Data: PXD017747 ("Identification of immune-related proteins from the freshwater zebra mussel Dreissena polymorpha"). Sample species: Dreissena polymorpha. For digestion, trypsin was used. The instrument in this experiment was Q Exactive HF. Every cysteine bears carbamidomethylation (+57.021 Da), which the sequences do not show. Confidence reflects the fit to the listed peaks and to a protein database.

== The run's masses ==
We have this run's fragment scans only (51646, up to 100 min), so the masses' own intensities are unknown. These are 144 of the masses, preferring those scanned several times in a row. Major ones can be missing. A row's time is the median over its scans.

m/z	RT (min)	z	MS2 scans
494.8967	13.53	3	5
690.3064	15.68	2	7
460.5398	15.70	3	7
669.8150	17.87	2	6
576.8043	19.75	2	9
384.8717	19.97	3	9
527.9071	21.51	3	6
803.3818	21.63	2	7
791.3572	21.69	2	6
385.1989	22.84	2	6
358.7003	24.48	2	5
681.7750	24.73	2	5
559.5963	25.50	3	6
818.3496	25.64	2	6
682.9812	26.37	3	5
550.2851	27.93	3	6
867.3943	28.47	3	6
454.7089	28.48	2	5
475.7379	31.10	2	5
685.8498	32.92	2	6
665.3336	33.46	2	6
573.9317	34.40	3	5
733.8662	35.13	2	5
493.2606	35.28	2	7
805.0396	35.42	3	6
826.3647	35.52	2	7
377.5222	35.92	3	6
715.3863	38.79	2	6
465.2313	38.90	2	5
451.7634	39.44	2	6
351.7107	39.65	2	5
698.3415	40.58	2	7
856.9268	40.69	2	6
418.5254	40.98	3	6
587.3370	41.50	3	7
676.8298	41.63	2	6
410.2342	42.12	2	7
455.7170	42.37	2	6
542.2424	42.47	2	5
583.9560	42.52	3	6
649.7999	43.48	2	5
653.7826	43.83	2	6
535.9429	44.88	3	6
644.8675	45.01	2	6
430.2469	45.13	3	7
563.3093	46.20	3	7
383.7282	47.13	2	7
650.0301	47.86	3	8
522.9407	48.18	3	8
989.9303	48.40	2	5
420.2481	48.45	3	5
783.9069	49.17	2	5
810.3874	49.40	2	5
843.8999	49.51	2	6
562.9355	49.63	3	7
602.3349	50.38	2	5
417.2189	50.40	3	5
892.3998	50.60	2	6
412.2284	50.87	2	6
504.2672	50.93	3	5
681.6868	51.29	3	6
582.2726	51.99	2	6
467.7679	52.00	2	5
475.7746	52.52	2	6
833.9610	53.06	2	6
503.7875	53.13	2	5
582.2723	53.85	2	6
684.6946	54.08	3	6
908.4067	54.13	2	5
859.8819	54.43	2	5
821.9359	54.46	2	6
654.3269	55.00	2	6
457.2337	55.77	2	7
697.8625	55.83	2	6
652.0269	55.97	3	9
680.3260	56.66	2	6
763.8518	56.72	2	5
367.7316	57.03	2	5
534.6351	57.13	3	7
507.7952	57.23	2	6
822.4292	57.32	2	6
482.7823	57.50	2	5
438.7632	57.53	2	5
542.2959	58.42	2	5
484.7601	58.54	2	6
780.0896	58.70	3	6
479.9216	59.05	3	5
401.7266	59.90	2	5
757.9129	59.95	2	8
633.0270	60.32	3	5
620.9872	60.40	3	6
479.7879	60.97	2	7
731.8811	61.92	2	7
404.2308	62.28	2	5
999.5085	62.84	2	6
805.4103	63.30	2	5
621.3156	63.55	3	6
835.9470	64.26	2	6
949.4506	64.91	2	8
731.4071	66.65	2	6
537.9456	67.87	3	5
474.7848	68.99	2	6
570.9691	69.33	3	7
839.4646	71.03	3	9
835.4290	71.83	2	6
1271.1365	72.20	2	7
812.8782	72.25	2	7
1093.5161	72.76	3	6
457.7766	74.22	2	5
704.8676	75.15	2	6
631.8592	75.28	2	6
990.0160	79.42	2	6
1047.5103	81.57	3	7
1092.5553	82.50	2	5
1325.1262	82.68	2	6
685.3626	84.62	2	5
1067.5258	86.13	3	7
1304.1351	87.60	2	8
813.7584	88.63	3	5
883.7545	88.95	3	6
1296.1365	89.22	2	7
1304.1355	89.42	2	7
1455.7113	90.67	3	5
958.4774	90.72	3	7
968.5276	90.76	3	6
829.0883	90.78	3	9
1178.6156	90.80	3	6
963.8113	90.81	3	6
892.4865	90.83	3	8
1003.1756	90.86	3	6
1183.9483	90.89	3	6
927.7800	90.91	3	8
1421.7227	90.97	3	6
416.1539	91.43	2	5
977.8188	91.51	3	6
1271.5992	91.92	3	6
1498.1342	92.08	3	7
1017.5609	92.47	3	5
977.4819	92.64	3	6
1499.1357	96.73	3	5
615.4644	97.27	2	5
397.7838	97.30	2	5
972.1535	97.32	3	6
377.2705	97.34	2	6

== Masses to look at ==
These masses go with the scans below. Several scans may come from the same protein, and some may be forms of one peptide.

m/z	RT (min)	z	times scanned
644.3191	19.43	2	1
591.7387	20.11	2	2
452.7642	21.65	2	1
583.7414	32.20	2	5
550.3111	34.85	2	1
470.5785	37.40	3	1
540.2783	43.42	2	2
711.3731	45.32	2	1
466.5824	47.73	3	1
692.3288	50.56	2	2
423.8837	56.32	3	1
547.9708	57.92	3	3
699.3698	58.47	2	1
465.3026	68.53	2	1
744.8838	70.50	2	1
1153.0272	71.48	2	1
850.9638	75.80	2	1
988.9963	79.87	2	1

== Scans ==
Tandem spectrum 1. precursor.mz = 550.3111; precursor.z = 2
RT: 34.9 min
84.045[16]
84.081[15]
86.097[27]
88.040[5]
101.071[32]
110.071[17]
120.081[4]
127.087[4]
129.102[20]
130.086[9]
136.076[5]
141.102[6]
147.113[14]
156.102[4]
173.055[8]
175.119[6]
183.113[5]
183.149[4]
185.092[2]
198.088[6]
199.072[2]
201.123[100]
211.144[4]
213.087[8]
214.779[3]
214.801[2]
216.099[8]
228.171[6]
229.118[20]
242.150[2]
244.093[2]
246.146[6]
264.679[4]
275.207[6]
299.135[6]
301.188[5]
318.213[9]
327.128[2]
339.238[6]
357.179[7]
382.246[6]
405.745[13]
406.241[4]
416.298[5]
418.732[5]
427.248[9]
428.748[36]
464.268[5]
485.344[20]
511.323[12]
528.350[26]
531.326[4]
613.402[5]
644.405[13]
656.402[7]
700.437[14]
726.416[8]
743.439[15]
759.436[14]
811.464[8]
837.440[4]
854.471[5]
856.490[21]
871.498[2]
Annotation:
147.113 y1
318.213 y2
528.350 y4
656.402 y6
743.439 y7
871.498 y8
229.118 b2
357.179 b3
129.102 y1-H2O
130.086 y1-NH3
301.188 y2-NH3
511.323 y4-NH3
726.416 y7-NH3
854.471 y8-NH3
427.248 y8-H2O++
88.040 a1
201.123 a2
183.149 internal-PL-CO
198.088 internal-QS-H2O
211.144 internal-PL
216.099 internal-QS
242.150 internal-IQ
382.246 internal-PLK(carb)
84.045 imm. Q-NH3
84.081 imm. K-NH3
86.097 imm. L/I
101.071 imm. Q
Interpretation: DIQSGAPLK(carb)K - 90%
Source protein: Thymosin beta (DPMN_113171, A0A9D4KH13)

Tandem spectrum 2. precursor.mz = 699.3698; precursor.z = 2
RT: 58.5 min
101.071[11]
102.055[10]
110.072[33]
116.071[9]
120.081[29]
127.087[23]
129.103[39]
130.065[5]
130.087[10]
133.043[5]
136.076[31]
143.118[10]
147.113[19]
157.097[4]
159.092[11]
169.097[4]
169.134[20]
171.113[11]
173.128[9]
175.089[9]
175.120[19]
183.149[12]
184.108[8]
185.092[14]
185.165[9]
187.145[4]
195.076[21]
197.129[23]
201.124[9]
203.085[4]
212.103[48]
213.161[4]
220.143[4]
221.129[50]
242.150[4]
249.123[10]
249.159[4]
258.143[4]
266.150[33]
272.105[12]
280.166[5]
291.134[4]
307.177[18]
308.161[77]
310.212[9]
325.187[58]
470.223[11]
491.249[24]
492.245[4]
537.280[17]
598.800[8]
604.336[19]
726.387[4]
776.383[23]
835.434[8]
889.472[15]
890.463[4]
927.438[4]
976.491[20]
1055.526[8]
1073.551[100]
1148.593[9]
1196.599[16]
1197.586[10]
Annotation:
147.113 y1
491.249 y4
604.336 y5
776.383 y7
889.472 y8
976.491 y9
1073.551 y10
537.280 y10++
212.103 b2
325.187 b3
129.103 y1-H2O
130.087 y1-NH3
258.143 y2-H2O
195.076 b2-NH3
307.177 b3-H2O
308.161 b3-NH3
492.245 b5-NH3
890.463 b9-NH3
184.108 a2
143.118 internal-IG-CO
157.097 internal-PS-CO
171.113 internal-IG
173.128 internal-SI-CO
185.092 internal-PS
201.124 internal-SI
470.223 internal-PSIGD
101.071 imm. Q
102.055 imm. E
Interpretation: NPLPSIGDISQEK - 99%
Source protein: Thymosin beta (DPMN_113171, A0A9D4KH13)

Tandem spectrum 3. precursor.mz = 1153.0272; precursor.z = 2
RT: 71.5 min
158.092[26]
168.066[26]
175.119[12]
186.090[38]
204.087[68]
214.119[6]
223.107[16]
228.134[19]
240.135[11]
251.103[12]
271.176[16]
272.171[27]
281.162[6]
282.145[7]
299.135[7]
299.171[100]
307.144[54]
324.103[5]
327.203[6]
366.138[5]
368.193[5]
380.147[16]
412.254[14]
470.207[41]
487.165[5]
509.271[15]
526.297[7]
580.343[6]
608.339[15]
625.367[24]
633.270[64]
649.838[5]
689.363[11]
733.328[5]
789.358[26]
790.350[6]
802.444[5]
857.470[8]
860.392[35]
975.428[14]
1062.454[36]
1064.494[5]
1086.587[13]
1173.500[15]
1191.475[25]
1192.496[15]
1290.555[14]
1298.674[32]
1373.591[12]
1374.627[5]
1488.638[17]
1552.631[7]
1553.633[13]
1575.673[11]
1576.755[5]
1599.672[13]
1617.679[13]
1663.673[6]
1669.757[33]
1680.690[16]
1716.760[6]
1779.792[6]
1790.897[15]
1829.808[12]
Annotation:
307.144 y2
470.207 y3
633.270 y4
789.358 y6
860.392 y7
975.428 y8
1062.454 y9
1290.555 y11
1552.631 y13
1680.690 y14
186.090 b2
299.171 b3
412.254 b4
526.297 b5
625.367 b6
1173.500 y10-H2O
1488.638 y13-CH4SO
1663.673 y14-NH3
1829.808 y16-CH4SO
281.162 b3-H2O
282.145 b3-NH3
509.271 b5-NH3
608.339 b6-NH3
158.092 a2
271.176 a3
214.119 internal-NV
228.134 internal-LN
324.103 internal-YC
327.203 internal-LNV
487.165 internal-YYC
1553.633 y13 isotope
Interpretation: NAILNVQDM(ox)VESDAGVYYCK - 99%
Source protein: Ig-like domain-containing protein (DPMN_123810, A0A9D4GV61)

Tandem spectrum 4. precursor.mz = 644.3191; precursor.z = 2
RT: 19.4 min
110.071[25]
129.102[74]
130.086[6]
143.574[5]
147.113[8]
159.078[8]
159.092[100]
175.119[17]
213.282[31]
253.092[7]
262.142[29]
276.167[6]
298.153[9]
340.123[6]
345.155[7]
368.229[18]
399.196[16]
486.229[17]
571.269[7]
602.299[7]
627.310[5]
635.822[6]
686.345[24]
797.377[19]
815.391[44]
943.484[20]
Annotation:
147.113 y1
262.142 y2
399.196 y3
486.229 y4
686.345 y6
815.391 y7
943.484 y8
159.078 b2
345.155 b3
602.299 b5
571.269 b10++
129.102 y1-H2O
130.086 y1-NH3
797.377 y7-H2O
253.092 internal-HD
340.123 internal-SHD
110.071 imm. H
159.092 imm. W
Interpretation: TGWKESISHDK - 99%
Source protein: Thymosin beta (DPMN_113171, A0A9D4KH13)

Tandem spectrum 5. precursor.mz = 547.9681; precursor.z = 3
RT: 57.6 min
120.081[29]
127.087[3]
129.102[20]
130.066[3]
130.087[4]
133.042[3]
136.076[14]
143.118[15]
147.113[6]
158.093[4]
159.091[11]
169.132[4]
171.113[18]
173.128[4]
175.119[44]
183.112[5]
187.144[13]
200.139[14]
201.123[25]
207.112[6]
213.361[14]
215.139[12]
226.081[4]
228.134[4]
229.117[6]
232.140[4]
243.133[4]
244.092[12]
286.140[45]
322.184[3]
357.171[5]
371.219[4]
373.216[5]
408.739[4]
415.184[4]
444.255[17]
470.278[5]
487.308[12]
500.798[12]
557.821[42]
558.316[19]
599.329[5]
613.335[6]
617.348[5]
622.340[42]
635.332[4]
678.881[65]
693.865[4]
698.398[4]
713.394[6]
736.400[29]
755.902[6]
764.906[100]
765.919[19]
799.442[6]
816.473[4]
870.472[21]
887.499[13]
Annotation:
175.119 y1
487.308 y4
816.473 y7
408.739 y7++
887.499 y8
444.255 y8++
500.798 y9++
557.821 y10++
622.340 y11++
678.881 y12++
736.400 y13++
764.906 y14++
171.113 b2
286.140 b3
158.093 y1-NH3
371.219 y3-NH3
470.278 y4-NH3
599.329 y5-NH3
698.398 y6-NH3
799.442 y7-NH3
870.472 y8-NH3
613.335 y11-H2O++
755.902 y14-H2O++
143.118 a2
173.128 internal-TV-CO
183.112 internal-TV-H2O
200.139 internal-NI-CO
201.123 internal-TV
215.139 internal-LE-CO
226.081 internal-EN-H2O
228.134 internal-NI
229.117 internal-DL
243.133 internal-LE
244.092 internal-EN
415.184 internal-GDLE
Interpretation: LGDLENIATVEVGRR - 99%
Source protein: C1q domain-containing protein (DPMN_162616, A0A9D4IUK5)

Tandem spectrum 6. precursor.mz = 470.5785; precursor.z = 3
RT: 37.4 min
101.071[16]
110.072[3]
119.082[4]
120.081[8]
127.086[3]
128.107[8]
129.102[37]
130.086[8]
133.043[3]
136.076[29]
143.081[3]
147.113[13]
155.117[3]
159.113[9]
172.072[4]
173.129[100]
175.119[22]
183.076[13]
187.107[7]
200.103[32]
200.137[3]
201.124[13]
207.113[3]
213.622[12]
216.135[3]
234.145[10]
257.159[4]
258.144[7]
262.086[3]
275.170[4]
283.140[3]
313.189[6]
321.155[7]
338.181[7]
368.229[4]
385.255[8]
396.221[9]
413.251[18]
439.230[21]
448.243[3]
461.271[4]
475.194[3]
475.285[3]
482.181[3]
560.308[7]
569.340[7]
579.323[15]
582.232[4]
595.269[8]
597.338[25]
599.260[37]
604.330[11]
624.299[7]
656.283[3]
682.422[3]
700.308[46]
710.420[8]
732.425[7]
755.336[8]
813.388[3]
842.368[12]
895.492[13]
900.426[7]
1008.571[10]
Annotation:
175.119 y1
338.181 y2
439.230 y3
599.260 y4
700.308 y5
813.388 y6
900.426 y7
413.251 b4
597.338 b6
710.420 b7
321.155 y2-NH3
582.232 y4-NH3
283.140 b3-NH3
396.221 b4-NH3
579.323 b6-H2O
385.255 a4
569.340 a6
682.422 a7
133.043 imm. C(cam)
136.076 imm. Y
Interpretation: KGNLPSITCTYR - 99%
Source protein: Secreted protein (DPMN_123999, A0A9D4GVC5)
Apparently also in the isolation window: TVAQLYKEQLSK, charge 3, m/z 469.93; its peaks: y1 147.113, b2 201.124, y2 234.145, y4 475.285, y5 604.330, y6 732.425, y7 895.492, y8 1008.571

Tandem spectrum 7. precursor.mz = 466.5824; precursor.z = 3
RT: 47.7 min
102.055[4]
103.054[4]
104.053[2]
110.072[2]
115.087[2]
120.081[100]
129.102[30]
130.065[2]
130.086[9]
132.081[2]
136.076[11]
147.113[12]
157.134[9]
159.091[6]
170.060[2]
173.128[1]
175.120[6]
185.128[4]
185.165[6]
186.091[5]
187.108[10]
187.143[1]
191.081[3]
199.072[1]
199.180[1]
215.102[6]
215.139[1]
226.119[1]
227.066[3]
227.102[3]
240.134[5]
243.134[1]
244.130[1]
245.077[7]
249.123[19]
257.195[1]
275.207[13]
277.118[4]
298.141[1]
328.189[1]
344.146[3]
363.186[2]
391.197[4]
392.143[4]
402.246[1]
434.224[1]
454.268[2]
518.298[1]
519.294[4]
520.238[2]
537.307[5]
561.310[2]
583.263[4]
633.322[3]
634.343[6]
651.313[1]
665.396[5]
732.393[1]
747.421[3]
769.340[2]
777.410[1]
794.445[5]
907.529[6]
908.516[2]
Annotation:
147.113 y1
275.207 y2
537.307 y4
665.396 y5
794.445 y6
907.529 y7
454.268 y7++
561.310 y9++
277.118 b2
392.143 b3
129.102 y1-H2O
130.086 y1-NH3
257.195 y2-H2O
187.108 y3-NH3++
519.294 y4-H2O
777.410 y6-NH3
249.123 a2
215.102 internal-DV
215.139 internal-LE-CO
227.066 internal-ED-H2O
243.134 internal-LE
244.130 internal-DK
245.077 internal-ED
328.189 internal-DVL
344.146 internal-EDV
391.197 internal-KFD
518.298 internal-LEKF
520.238 internal-EKFD
102.055 imm. E
120.081 imm. F
Interpretation: FEDVLEKFDKK - 99%
Source protein: C1q domain-containing protein (DPMN_138167, A0A9D4G6T6)

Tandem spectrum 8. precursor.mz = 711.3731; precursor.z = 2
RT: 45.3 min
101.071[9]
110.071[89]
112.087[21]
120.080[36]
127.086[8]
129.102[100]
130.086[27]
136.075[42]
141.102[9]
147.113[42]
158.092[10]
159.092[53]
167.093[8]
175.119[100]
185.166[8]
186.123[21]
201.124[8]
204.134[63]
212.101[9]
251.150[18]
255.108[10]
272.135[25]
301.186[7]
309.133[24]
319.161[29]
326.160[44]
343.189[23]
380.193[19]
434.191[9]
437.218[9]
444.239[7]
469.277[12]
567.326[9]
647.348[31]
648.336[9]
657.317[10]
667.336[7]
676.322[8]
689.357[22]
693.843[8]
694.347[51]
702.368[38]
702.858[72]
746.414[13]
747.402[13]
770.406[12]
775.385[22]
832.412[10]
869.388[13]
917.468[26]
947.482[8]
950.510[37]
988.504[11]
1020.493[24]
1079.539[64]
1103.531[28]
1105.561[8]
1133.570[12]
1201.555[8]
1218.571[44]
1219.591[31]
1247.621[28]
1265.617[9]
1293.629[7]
Annotation:
175.119 y1
647.348 y6
746.414 y7
950.510 y9
1079.539 y10
343.189 b2
676.322 b5
775.385 b6
832.412 b7
1020.493 b9
1133.570 b10
1247.621 b11
158.092 y1-NH3
272.135 y2-NH3
326.160 b2-NH3
444.239 a3
702.368 p-H2O++
702.858 p-NH3++
201.124 internal-SL
112.087 imm. R-NH3
120.080 imm. F
159.092 imm. W
Interpretation: WREGFVGTSLNR - 90%
Source protein: Secreted protein (DPMN_123999, A0A9D4GVC5)
Apparently also in the isolation window: RIEEELFADDGK, charge 2, m/z 711.35; its peaks: y1 147.113, y2 204.134, y3 319.161, y4 434.191, b5 657.317, b6 770.406, b7 917.468, b9 1103.531, b10 1218.571

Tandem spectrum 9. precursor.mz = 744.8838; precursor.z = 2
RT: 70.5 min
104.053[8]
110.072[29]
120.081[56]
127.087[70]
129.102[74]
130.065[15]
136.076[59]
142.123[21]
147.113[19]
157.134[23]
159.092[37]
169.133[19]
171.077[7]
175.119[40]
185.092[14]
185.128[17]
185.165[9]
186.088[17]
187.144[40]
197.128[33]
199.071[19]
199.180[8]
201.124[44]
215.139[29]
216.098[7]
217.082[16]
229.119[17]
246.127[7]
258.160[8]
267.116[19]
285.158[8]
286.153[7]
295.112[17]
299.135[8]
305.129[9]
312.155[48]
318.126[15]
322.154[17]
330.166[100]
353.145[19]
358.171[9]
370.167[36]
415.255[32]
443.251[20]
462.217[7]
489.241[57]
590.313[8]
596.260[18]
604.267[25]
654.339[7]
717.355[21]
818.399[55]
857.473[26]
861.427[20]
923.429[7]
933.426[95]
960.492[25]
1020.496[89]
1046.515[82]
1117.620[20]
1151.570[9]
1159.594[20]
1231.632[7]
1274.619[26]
Annotation:
175.119 y1
489.241 y4
604.267 y5
717.355 y6
818.399 y7
933.426 y8
1046.515 y9
1159.594 y10
1274.619 y11
215.139 b2
330.166 b3
443.251 b4
286.153 y2-H2O
197.128 b2-H2O
312.155 b3-H2O
187.144 a2
415.255 a4
Interpretation: ITDIIDTLDANER - 99%
Source protein: a variant or close relative of C1q domain-containing protein (DPMN_138167, A0A9D4G6T6)
Apparently also in the isolation window: WYSPSNSFIYMPAVKEEGK, charge 3, m/z 745.03; its peaks: y1 147.113, y4 462.217, y5 590.313, y8 857.473, y10 1151.570

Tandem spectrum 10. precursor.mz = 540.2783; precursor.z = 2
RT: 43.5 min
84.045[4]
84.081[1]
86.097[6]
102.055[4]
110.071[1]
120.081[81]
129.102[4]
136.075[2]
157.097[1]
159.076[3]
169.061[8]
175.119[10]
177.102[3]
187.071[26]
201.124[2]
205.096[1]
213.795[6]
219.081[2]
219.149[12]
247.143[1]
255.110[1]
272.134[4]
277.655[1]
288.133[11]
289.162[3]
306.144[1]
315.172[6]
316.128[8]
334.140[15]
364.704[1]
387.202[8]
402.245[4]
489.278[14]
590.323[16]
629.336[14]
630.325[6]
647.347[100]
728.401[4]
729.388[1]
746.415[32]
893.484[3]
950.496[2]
Against scan 8, this peptide measures about 342.19 Da lighter. Recurring here: scan 8's y1, y6, y7 and y9. Moved by the same mass: that scan's b5 to 334.140 (b3 here).
Annotation:
175.119 y1
289.162 y2
402.245 y3
489.278 y4
590.323 y5
647.347 y6
746.415 y7
893.484 y8
950.496 y9
187.071 b2
334.140 b3
272.134 y2-NH3
629.336 y6-H2O
630.325 y6-NH3
315.172 y6-H2O++
728.401 y7-H2O
729.388 y7-NH3
364.704 y7-H2O++
169.061 b2-H2O
316.128 b3-H2O
102.055 a1
159.076 a2
306.144 a3
129.102 internal-VG-CO
157.097 internal-VG
177.102 internal-GF-CO
201.124 internal-SL
205.096 internal-GF
219.149 internal-FV-CO
247.143 internal-FV
84.045 imm. E-H2O
86.097 imm. L/I
120.081 imm. F
Interpretation: EGFVGTSLNR - 99%
Source protein: Secreted protein (DPMN_123999, A0A9D4GVC5)

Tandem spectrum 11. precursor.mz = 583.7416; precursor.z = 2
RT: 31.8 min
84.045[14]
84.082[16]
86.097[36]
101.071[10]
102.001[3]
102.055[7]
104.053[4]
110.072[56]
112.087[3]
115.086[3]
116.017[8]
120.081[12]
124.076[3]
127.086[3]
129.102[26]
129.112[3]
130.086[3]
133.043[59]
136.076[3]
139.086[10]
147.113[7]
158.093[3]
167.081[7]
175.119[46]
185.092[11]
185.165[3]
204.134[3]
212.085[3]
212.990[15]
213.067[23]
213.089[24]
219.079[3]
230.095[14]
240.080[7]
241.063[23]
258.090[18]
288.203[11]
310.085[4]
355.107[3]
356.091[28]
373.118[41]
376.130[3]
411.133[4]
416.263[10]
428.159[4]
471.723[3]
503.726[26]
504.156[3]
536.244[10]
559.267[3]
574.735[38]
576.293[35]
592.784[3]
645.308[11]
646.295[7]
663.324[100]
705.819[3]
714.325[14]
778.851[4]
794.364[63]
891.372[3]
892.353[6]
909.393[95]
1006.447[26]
Annotation:
175.119 y1
288.203 y2
416.263 y3
576.293 y4
663.324 y5
794.364 y6
909.393 y7
1006.447 y8
503.726 y8++
258.090 b2
373.118 b3
504.156 b4
158.093 y1-NH3
559.267 y4-NH3
645.308 y5-H2O
646.295 y5-NH3
240.080 b2-H2O
355.107 b3-H2O
133.043 a1
230.095 a2
574.735 p-H2O++
185.092 internal-PD-CO
213.089 internal-PD
219.079 internal-MS
376.130 internal-SCQ
84.045 imm. Q-NH3
86.097 imm. L/I
101.071 imm. Q
104.053 imm. M
112.087 imm. R-NH3
129.112 imm. R
Interpretation: CPDMSCQLR - 99%
Source protein: Ig-like domain-containing protein (DPMN_123810, A0A9D4GV61)

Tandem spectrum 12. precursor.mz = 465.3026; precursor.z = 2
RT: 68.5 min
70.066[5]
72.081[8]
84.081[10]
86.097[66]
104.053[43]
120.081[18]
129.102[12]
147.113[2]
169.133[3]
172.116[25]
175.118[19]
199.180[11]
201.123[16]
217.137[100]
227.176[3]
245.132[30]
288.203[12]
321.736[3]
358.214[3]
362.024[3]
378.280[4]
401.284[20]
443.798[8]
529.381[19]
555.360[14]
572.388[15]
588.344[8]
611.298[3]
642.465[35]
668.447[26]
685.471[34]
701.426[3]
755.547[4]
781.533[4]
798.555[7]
Annotation:
175.118 y1
288.203 y2
401.284 y3
572.388 y4
685.471 y5
798.555 y6
245.132 b2
358.214 b3
555.360 y4-NH3
668.447 y5-NH3
781.533 y6-NH3
217.137 a2
199.180 internal-LL-CO
227.176 internal-LL
86.097 imm. L/I
104.053 imm. M
Interpretation: MLLK(carb)LLR - 30%; alternatively MLLK(carb)ILR - 30%; alternatively MLIK(carb)IIR - 30%
Source protein: C1q domain-containing protein (DPMN_138167, A0A9D4G6T6)

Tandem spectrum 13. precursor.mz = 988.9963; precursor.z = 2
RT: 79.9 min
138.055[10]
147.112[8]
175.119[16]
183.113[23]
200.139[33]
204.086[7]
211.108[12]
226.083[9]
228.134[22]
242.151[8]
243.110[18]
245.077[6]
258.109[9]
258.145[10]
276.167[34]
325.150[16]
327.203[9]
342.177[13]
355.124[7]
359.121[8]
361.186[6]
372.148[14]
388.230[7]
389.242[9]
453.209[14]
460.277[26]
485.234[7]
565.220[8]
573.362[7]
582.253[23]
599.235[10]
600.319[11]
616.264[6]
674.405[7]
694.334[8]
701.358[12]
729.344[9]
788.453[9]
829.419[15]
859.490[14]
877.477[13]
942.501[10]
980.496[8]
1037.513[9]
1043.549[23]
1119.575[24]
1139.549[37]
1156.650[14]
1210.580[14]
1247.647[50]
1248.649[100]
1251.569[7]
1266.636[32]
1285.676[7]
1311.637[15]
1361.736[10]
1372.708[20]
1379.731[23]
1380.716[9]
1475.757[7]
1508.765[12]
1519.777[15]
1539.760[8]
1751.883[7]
Annotation:
175.119 y1
276.167 y2
877.477 y7
1037.513 y8
1247.647 y10
258.145 b3
616.264 b6
729.344 b7
599.235 b6-NH3
1248.649 y10 isotope
Interpretation: SGIDENLPICPYLLDTR picked at isotope +1 - 90%
Source protein: Sortilin-related receptor (DPMN_031557, A0A9D4RJF5)

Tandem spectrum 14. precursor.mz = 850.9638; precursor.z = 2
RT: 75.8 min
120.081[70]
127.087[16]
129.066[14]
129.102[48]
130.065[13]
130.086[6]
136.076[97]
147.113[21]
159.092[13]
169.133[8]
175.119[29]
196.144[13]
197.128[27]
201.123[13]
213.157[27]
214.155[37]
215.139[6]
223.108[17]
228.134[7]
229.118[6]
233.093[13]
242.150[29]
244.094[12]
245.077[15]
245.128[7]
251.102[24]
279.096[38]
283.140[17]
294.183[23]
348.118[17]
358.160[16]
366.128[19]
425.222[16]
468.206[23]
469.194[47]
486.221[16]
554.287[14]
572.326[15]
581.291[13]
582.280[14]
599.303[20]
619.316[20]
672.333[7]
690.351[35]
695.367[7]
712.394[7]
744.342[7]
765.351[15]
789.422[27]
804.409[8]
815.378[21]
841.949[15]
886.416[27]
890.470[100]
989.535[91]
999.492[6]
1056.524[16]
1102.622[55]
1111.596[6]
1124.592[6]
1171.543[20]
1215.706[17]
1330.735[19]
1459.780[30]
Annotation:
175.119 y1
619.316 y5
690.351 y6
789.422 y7
890.470 y8
989.535 y9
1102.622 y10
1215.706 y11
1330.735 y12
1459.780 y13
242.150 b2
486.221 b4
599.303 b5
712.394 b6
468.206 b4-H2O
469.194 b4-NH3
581.291 b5-H2O
582.280 b5-NH3
695.367 b6-NH3
214.155 a2
841.949 p-H2O++
201.123 internal-VT
229.118 internal-DL
245.077 internal-ED
358.160 internal-IED
Interpretation: QIEDLLVTVATTNQR - 99%
Source protein: C1q domain-containing protein (DPMN_162616, A0A9D4IUK5)

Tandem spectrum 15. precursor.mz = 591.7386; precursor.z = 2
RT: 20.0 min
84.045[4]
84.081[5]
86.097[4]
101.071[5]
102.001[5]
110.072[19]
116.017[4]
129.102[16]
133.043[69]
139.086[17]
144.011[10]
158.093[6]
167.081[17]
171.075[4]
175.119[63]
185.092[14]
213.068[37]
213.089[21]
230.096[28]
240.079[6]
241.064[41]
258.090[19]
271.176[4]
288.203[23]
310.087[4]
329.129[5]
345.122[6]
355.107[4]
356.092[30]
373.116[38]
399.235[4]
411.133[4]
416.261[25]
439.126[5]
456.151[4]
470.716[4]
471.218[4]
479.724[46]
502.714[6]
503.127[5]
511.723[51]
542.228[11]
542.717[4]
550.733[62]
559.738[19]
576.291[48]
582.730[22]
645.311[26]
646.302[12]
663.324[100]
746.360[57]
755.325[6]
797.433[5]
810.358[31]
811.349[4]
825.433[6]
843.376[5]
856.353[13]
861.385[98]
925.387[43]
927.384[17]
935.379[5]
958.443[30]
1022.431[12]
Compared with scan 11, the neutral mass is about 15.99 Da heavier. The peaks in common include scan 11's b2, b3, y1, y2, y3, y4 and y5. Moved by the same mass, divided by the ion's charge: that scan's y6 to 810.358, y7 to 925.387, y8 to 1022.431, y8++ to 511.723.
Annotation:
175.119 y1
288.203 y2
416.261 y3
576.291 y4
663.324 y5
810.358 y6
925.387 y7
1022.431 y8
511.723 y8++
258.090 b2
373.116 b3
158.093 y1-NH3
271.176 y2-NH3
399.235 y3-NH3
645.311 y5-H2O
646.302 y5-NH3
746.360 y6-CH4SO
861.385 y7-CH4SO
958.443 y8-CH4SO
479.724 y8-CH4SO++
502.714 y8-H2O++
240.079 b2-H2O
355.107 b3-H2O
456.151 b4-CH4SO
133.043 a1
230.096 a2
345.122 a3
559.738 p-CH4SO++
582.730 p-H2O++
185.092 internal-PD-CO
213.089 internal-PD
84.045 imm. Q-NH3
86.097 imm. L/I
101.071 imm. Q
Interpretation: CPDM(ox)SCQLR - 99%
Source protein: Ig-like domain-containing protein (DPMN_123810, A0A9D4GV61)

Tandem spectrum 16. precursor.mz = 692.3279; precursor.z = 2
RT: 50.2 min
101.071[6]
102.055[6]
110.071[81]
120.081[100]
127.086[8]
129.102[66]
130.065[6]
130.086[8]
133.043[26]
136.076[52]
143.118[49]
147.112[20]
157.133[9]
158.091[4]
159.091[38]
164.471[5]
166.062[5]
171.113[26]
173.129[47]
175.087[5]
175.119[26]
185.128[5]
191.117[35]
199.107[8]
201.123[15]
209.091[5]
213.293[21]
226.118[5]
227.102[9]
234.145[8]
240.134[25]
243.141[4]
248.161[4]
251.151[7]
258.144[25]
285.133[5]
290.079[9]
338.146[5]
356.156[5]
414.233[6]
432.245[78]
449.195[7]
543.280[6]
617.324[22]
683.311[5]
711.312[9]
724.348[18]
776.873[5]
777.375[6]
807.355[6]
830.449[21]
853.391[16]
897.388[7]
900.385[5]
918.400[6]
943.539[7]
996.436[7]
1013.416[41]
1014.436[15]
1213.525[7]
Annotation:
147.112 y1
248.161 y2
432.245 y4
724.348 y6
853.391 y7
1013.416 y8
1213.525 y10
171.113 b2
258.144 b3
129.102 y1-H2O
130.086 y1-NH3
414.233 y4-H2O
543.280 y5-H2O
240.134 b3-H2O
143.118 a2
683.311 p-H2O++
102.055 imm. E
133.043 imm. C(cam)
136.076 imm. Y
Interpretation: GISICEYEPSTK - 99%
Source protein: Sortilin-related receptor (DPMN_031557, A0A9D4RJF5)

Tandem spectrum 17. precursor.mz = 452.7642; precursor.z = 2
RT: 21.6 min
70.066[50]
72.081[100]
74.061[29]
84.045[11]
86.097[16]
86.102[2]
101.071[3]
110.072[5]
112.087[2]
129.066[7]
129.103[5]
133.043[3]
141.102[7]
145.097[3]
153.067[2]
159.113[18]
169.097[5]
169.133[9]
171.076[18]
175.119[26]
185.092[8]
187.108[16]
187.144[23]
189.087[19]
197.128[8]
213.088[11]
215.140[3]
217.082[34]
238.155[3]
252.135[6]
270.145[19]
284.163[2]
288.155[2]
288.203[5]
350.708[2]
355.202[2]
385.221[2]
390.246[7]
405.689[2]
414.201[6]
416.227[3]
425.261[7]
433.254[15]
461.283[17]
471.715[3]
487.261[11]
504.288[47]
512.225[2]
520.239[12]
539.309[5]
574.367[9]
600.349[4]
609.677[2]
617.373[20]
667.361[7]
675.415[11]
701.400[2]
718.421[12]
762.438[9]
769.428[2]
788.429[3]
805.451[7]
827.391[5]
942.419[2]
Annotation:
175.119 y1
433.254 y3
504.288 y4
617.373 y5
718.421 y6
805.451 y7
187.108 b2
288.155 b3
416.227 y3-NH3
487.261 y4-NH3
600.349 y5-NH3
701.400 y6-NH3
350.708 y6-H2O++
788.429 y7-NH3
169.097 b2-H2O
270.145 b3-H2O
159.113 a2
171.076 internal-ST-H2O
187.144 internal-TL-CO
189.087 internal-ST
197.128 internal-TL-H2O
215.140 internal-TL
72.081 imm. V
74.061 imm. T
86.097 imm. L/I
112.087 imm. R-NH3
Interpretation: VSTLASK(carb)R - 90%
Source protein: Ig-like domain-containing protein (DPMN_123810, A0A9D4GV61)

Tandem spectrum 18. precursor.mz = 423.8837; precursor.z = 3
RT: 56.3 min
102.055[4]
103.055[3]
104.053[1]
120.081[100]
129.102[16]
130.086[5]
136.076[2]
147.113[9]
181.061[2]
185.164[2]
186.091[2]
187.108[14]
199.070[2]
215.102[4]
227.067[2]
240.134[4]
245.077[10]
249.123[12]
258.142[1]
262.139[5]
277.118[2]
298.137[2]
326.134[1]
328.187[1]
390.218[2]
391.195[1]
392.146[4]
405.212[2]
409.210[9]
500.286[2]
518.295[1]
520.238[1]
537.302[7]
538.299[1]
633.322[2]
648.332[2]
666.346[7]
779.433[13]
Compared with scan 7, this peptide measures about 128.10 Da lighter. Shared peaks include that scan's b2, b3 and y1. Moved by the same mass, divided by the ion's charge: scan 7's y4 to 409.210 (y3 here), y5 to 537.302 (y4 here), y6 to 666.346 (y5 here), y7 to 779.433 (y6 here), y7++ to 390.218 (y6++ here).
Annotation:
147.113 y1
262.139 y2
409.210 y3
537.302 y4
666.346 y5
779.433 y6
390.218 y6++
277.118 b2
392.146 b3
129.102 y1-H2O
130.086 y1-NH3
391.195 y3-H2O
648.332 y5-H2O
249.123 a2
187.108 internal-DV-CO
215.102 internal-DV
227.067 internal-ED-H2O
245.077 internal-ED
328.187 internal-DVL
405.212 internal-EKF
518.295 internal-LEKF
520.238 internal-EKFD
102.055 imm. E
120.081 imm. F
Interpretation: FEDVLEKFDK - 99%
Source protein: C1q domain-containing protein (DPMN_138167, A0A9D4G6T6)

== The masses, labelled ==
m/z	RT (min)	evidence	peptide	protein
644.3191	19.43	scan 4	TGWKESISHDK	Thymosin beta (A0A9D4KH13)
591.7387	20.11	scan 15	CPDM(ox)SCQLR	Ig-like domain-containing protein (A0A9D4GV61)
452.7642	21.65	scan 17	VSTLASK(carb)R	Ig-like domain-containing protein (A0A9D4GV61)
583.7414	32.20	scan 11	CPDMSCQLR	Ig-like domain-containing protein (A0A9D4GV61)
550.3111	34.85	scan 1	DIQSGAPLK(carb)K	Thymosin beta (A0A9D4KH13)
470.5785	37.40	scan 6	KGNLPSITCTYR	Secreted protein (A0A9D4GVC5)
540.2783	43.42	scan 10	EGFVGTSLNR	Secreted protein (A0A9D4GVC5)
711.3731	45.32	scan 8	WREGFVGTSLNR	Secreted protein (A0A9D4GVC5)
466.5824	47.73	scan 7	FEDVLEKFDKK	C1q domain-containing protein (A0A9D4G6T6)
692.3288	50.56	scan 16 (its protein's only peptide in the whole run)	GISICEYEPSTK	Sortilin-related receptor (A0A9D4RJF5) (rests on one peptide)
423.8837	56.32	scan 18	FEDVLEKFDK	C1q domain-containing protein (A0A9D4G6T6)
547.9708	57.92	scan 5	LGDLENIATVEVGRR	C1q domain-containing protein (A0A9D4IUK5)
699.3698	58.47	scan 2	NPLPSIGDISQEK	Thymosin beta (A0A9D4KH13)
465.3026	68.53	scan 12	MLLK(carb)LLR (I or L uncertain)	C1q domain-containing protein (A0A9D4G6T6)
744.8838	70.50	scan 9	ITDIIDTLDANER	a variant or close relative of C1q domain-containing protein (A0A9D4G6T6)
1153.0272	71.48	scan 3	NAILNVQDM(ox)VESDAGVYYCK	Ig-like domain-containing protein (A0A9D4GV61)
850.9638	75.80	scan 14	QIEDLLVTVATTNQR	C1q domain-containing protein (A0A9D4IUK5)
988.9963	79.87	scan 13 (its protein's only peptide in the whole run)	SGIDENLPICPYLLDTR picked at isotope +1	Sortilin-related receptor (A0A9D4RJF5) (rests on one peptide)

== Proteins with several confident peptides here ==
- Scans 1, 2 and 4: 3 peptides of Thymosin beta (DPMN_113171, A0A9D4KH13). These scans cover residues 14-23, 30-42 and 64-74 of its 182 residues.
- Scans 3, 11, 15 and 17: 3 peptides of Ig-like domain-containing protein (DPMN_123810, A0A9D4GV61). These scans cover residues 82-89, 100-119 and 477-485 of its 488 residues.
- Scans 5 and 14: 2 peptides of C1q domain-containing protein (DPMN_162616, A0A9D4IUK5). These scans cover residues 52-66 and 118-132 of its 473 residues.
- Scans 6, 8 and 10: 3 peptides of Secreted protein (DPMN_123999, A0A9D4GVC5). These scans cover residues 40-51 and 60-71 of its 144 residues.
- Scans 7, 9, 12 and 18: 4 peptides of C1q domain-containing protein (DPMN_138167, A0A9D4G6T6) or of its close relatives.
- Scans 13 and 16: 2 peptides of Sortilin-related receptor (DPMN_031557, A0A9D4RJF5). These scans cover residues 1460-1476 and 1611-1622 of its 1642 residues.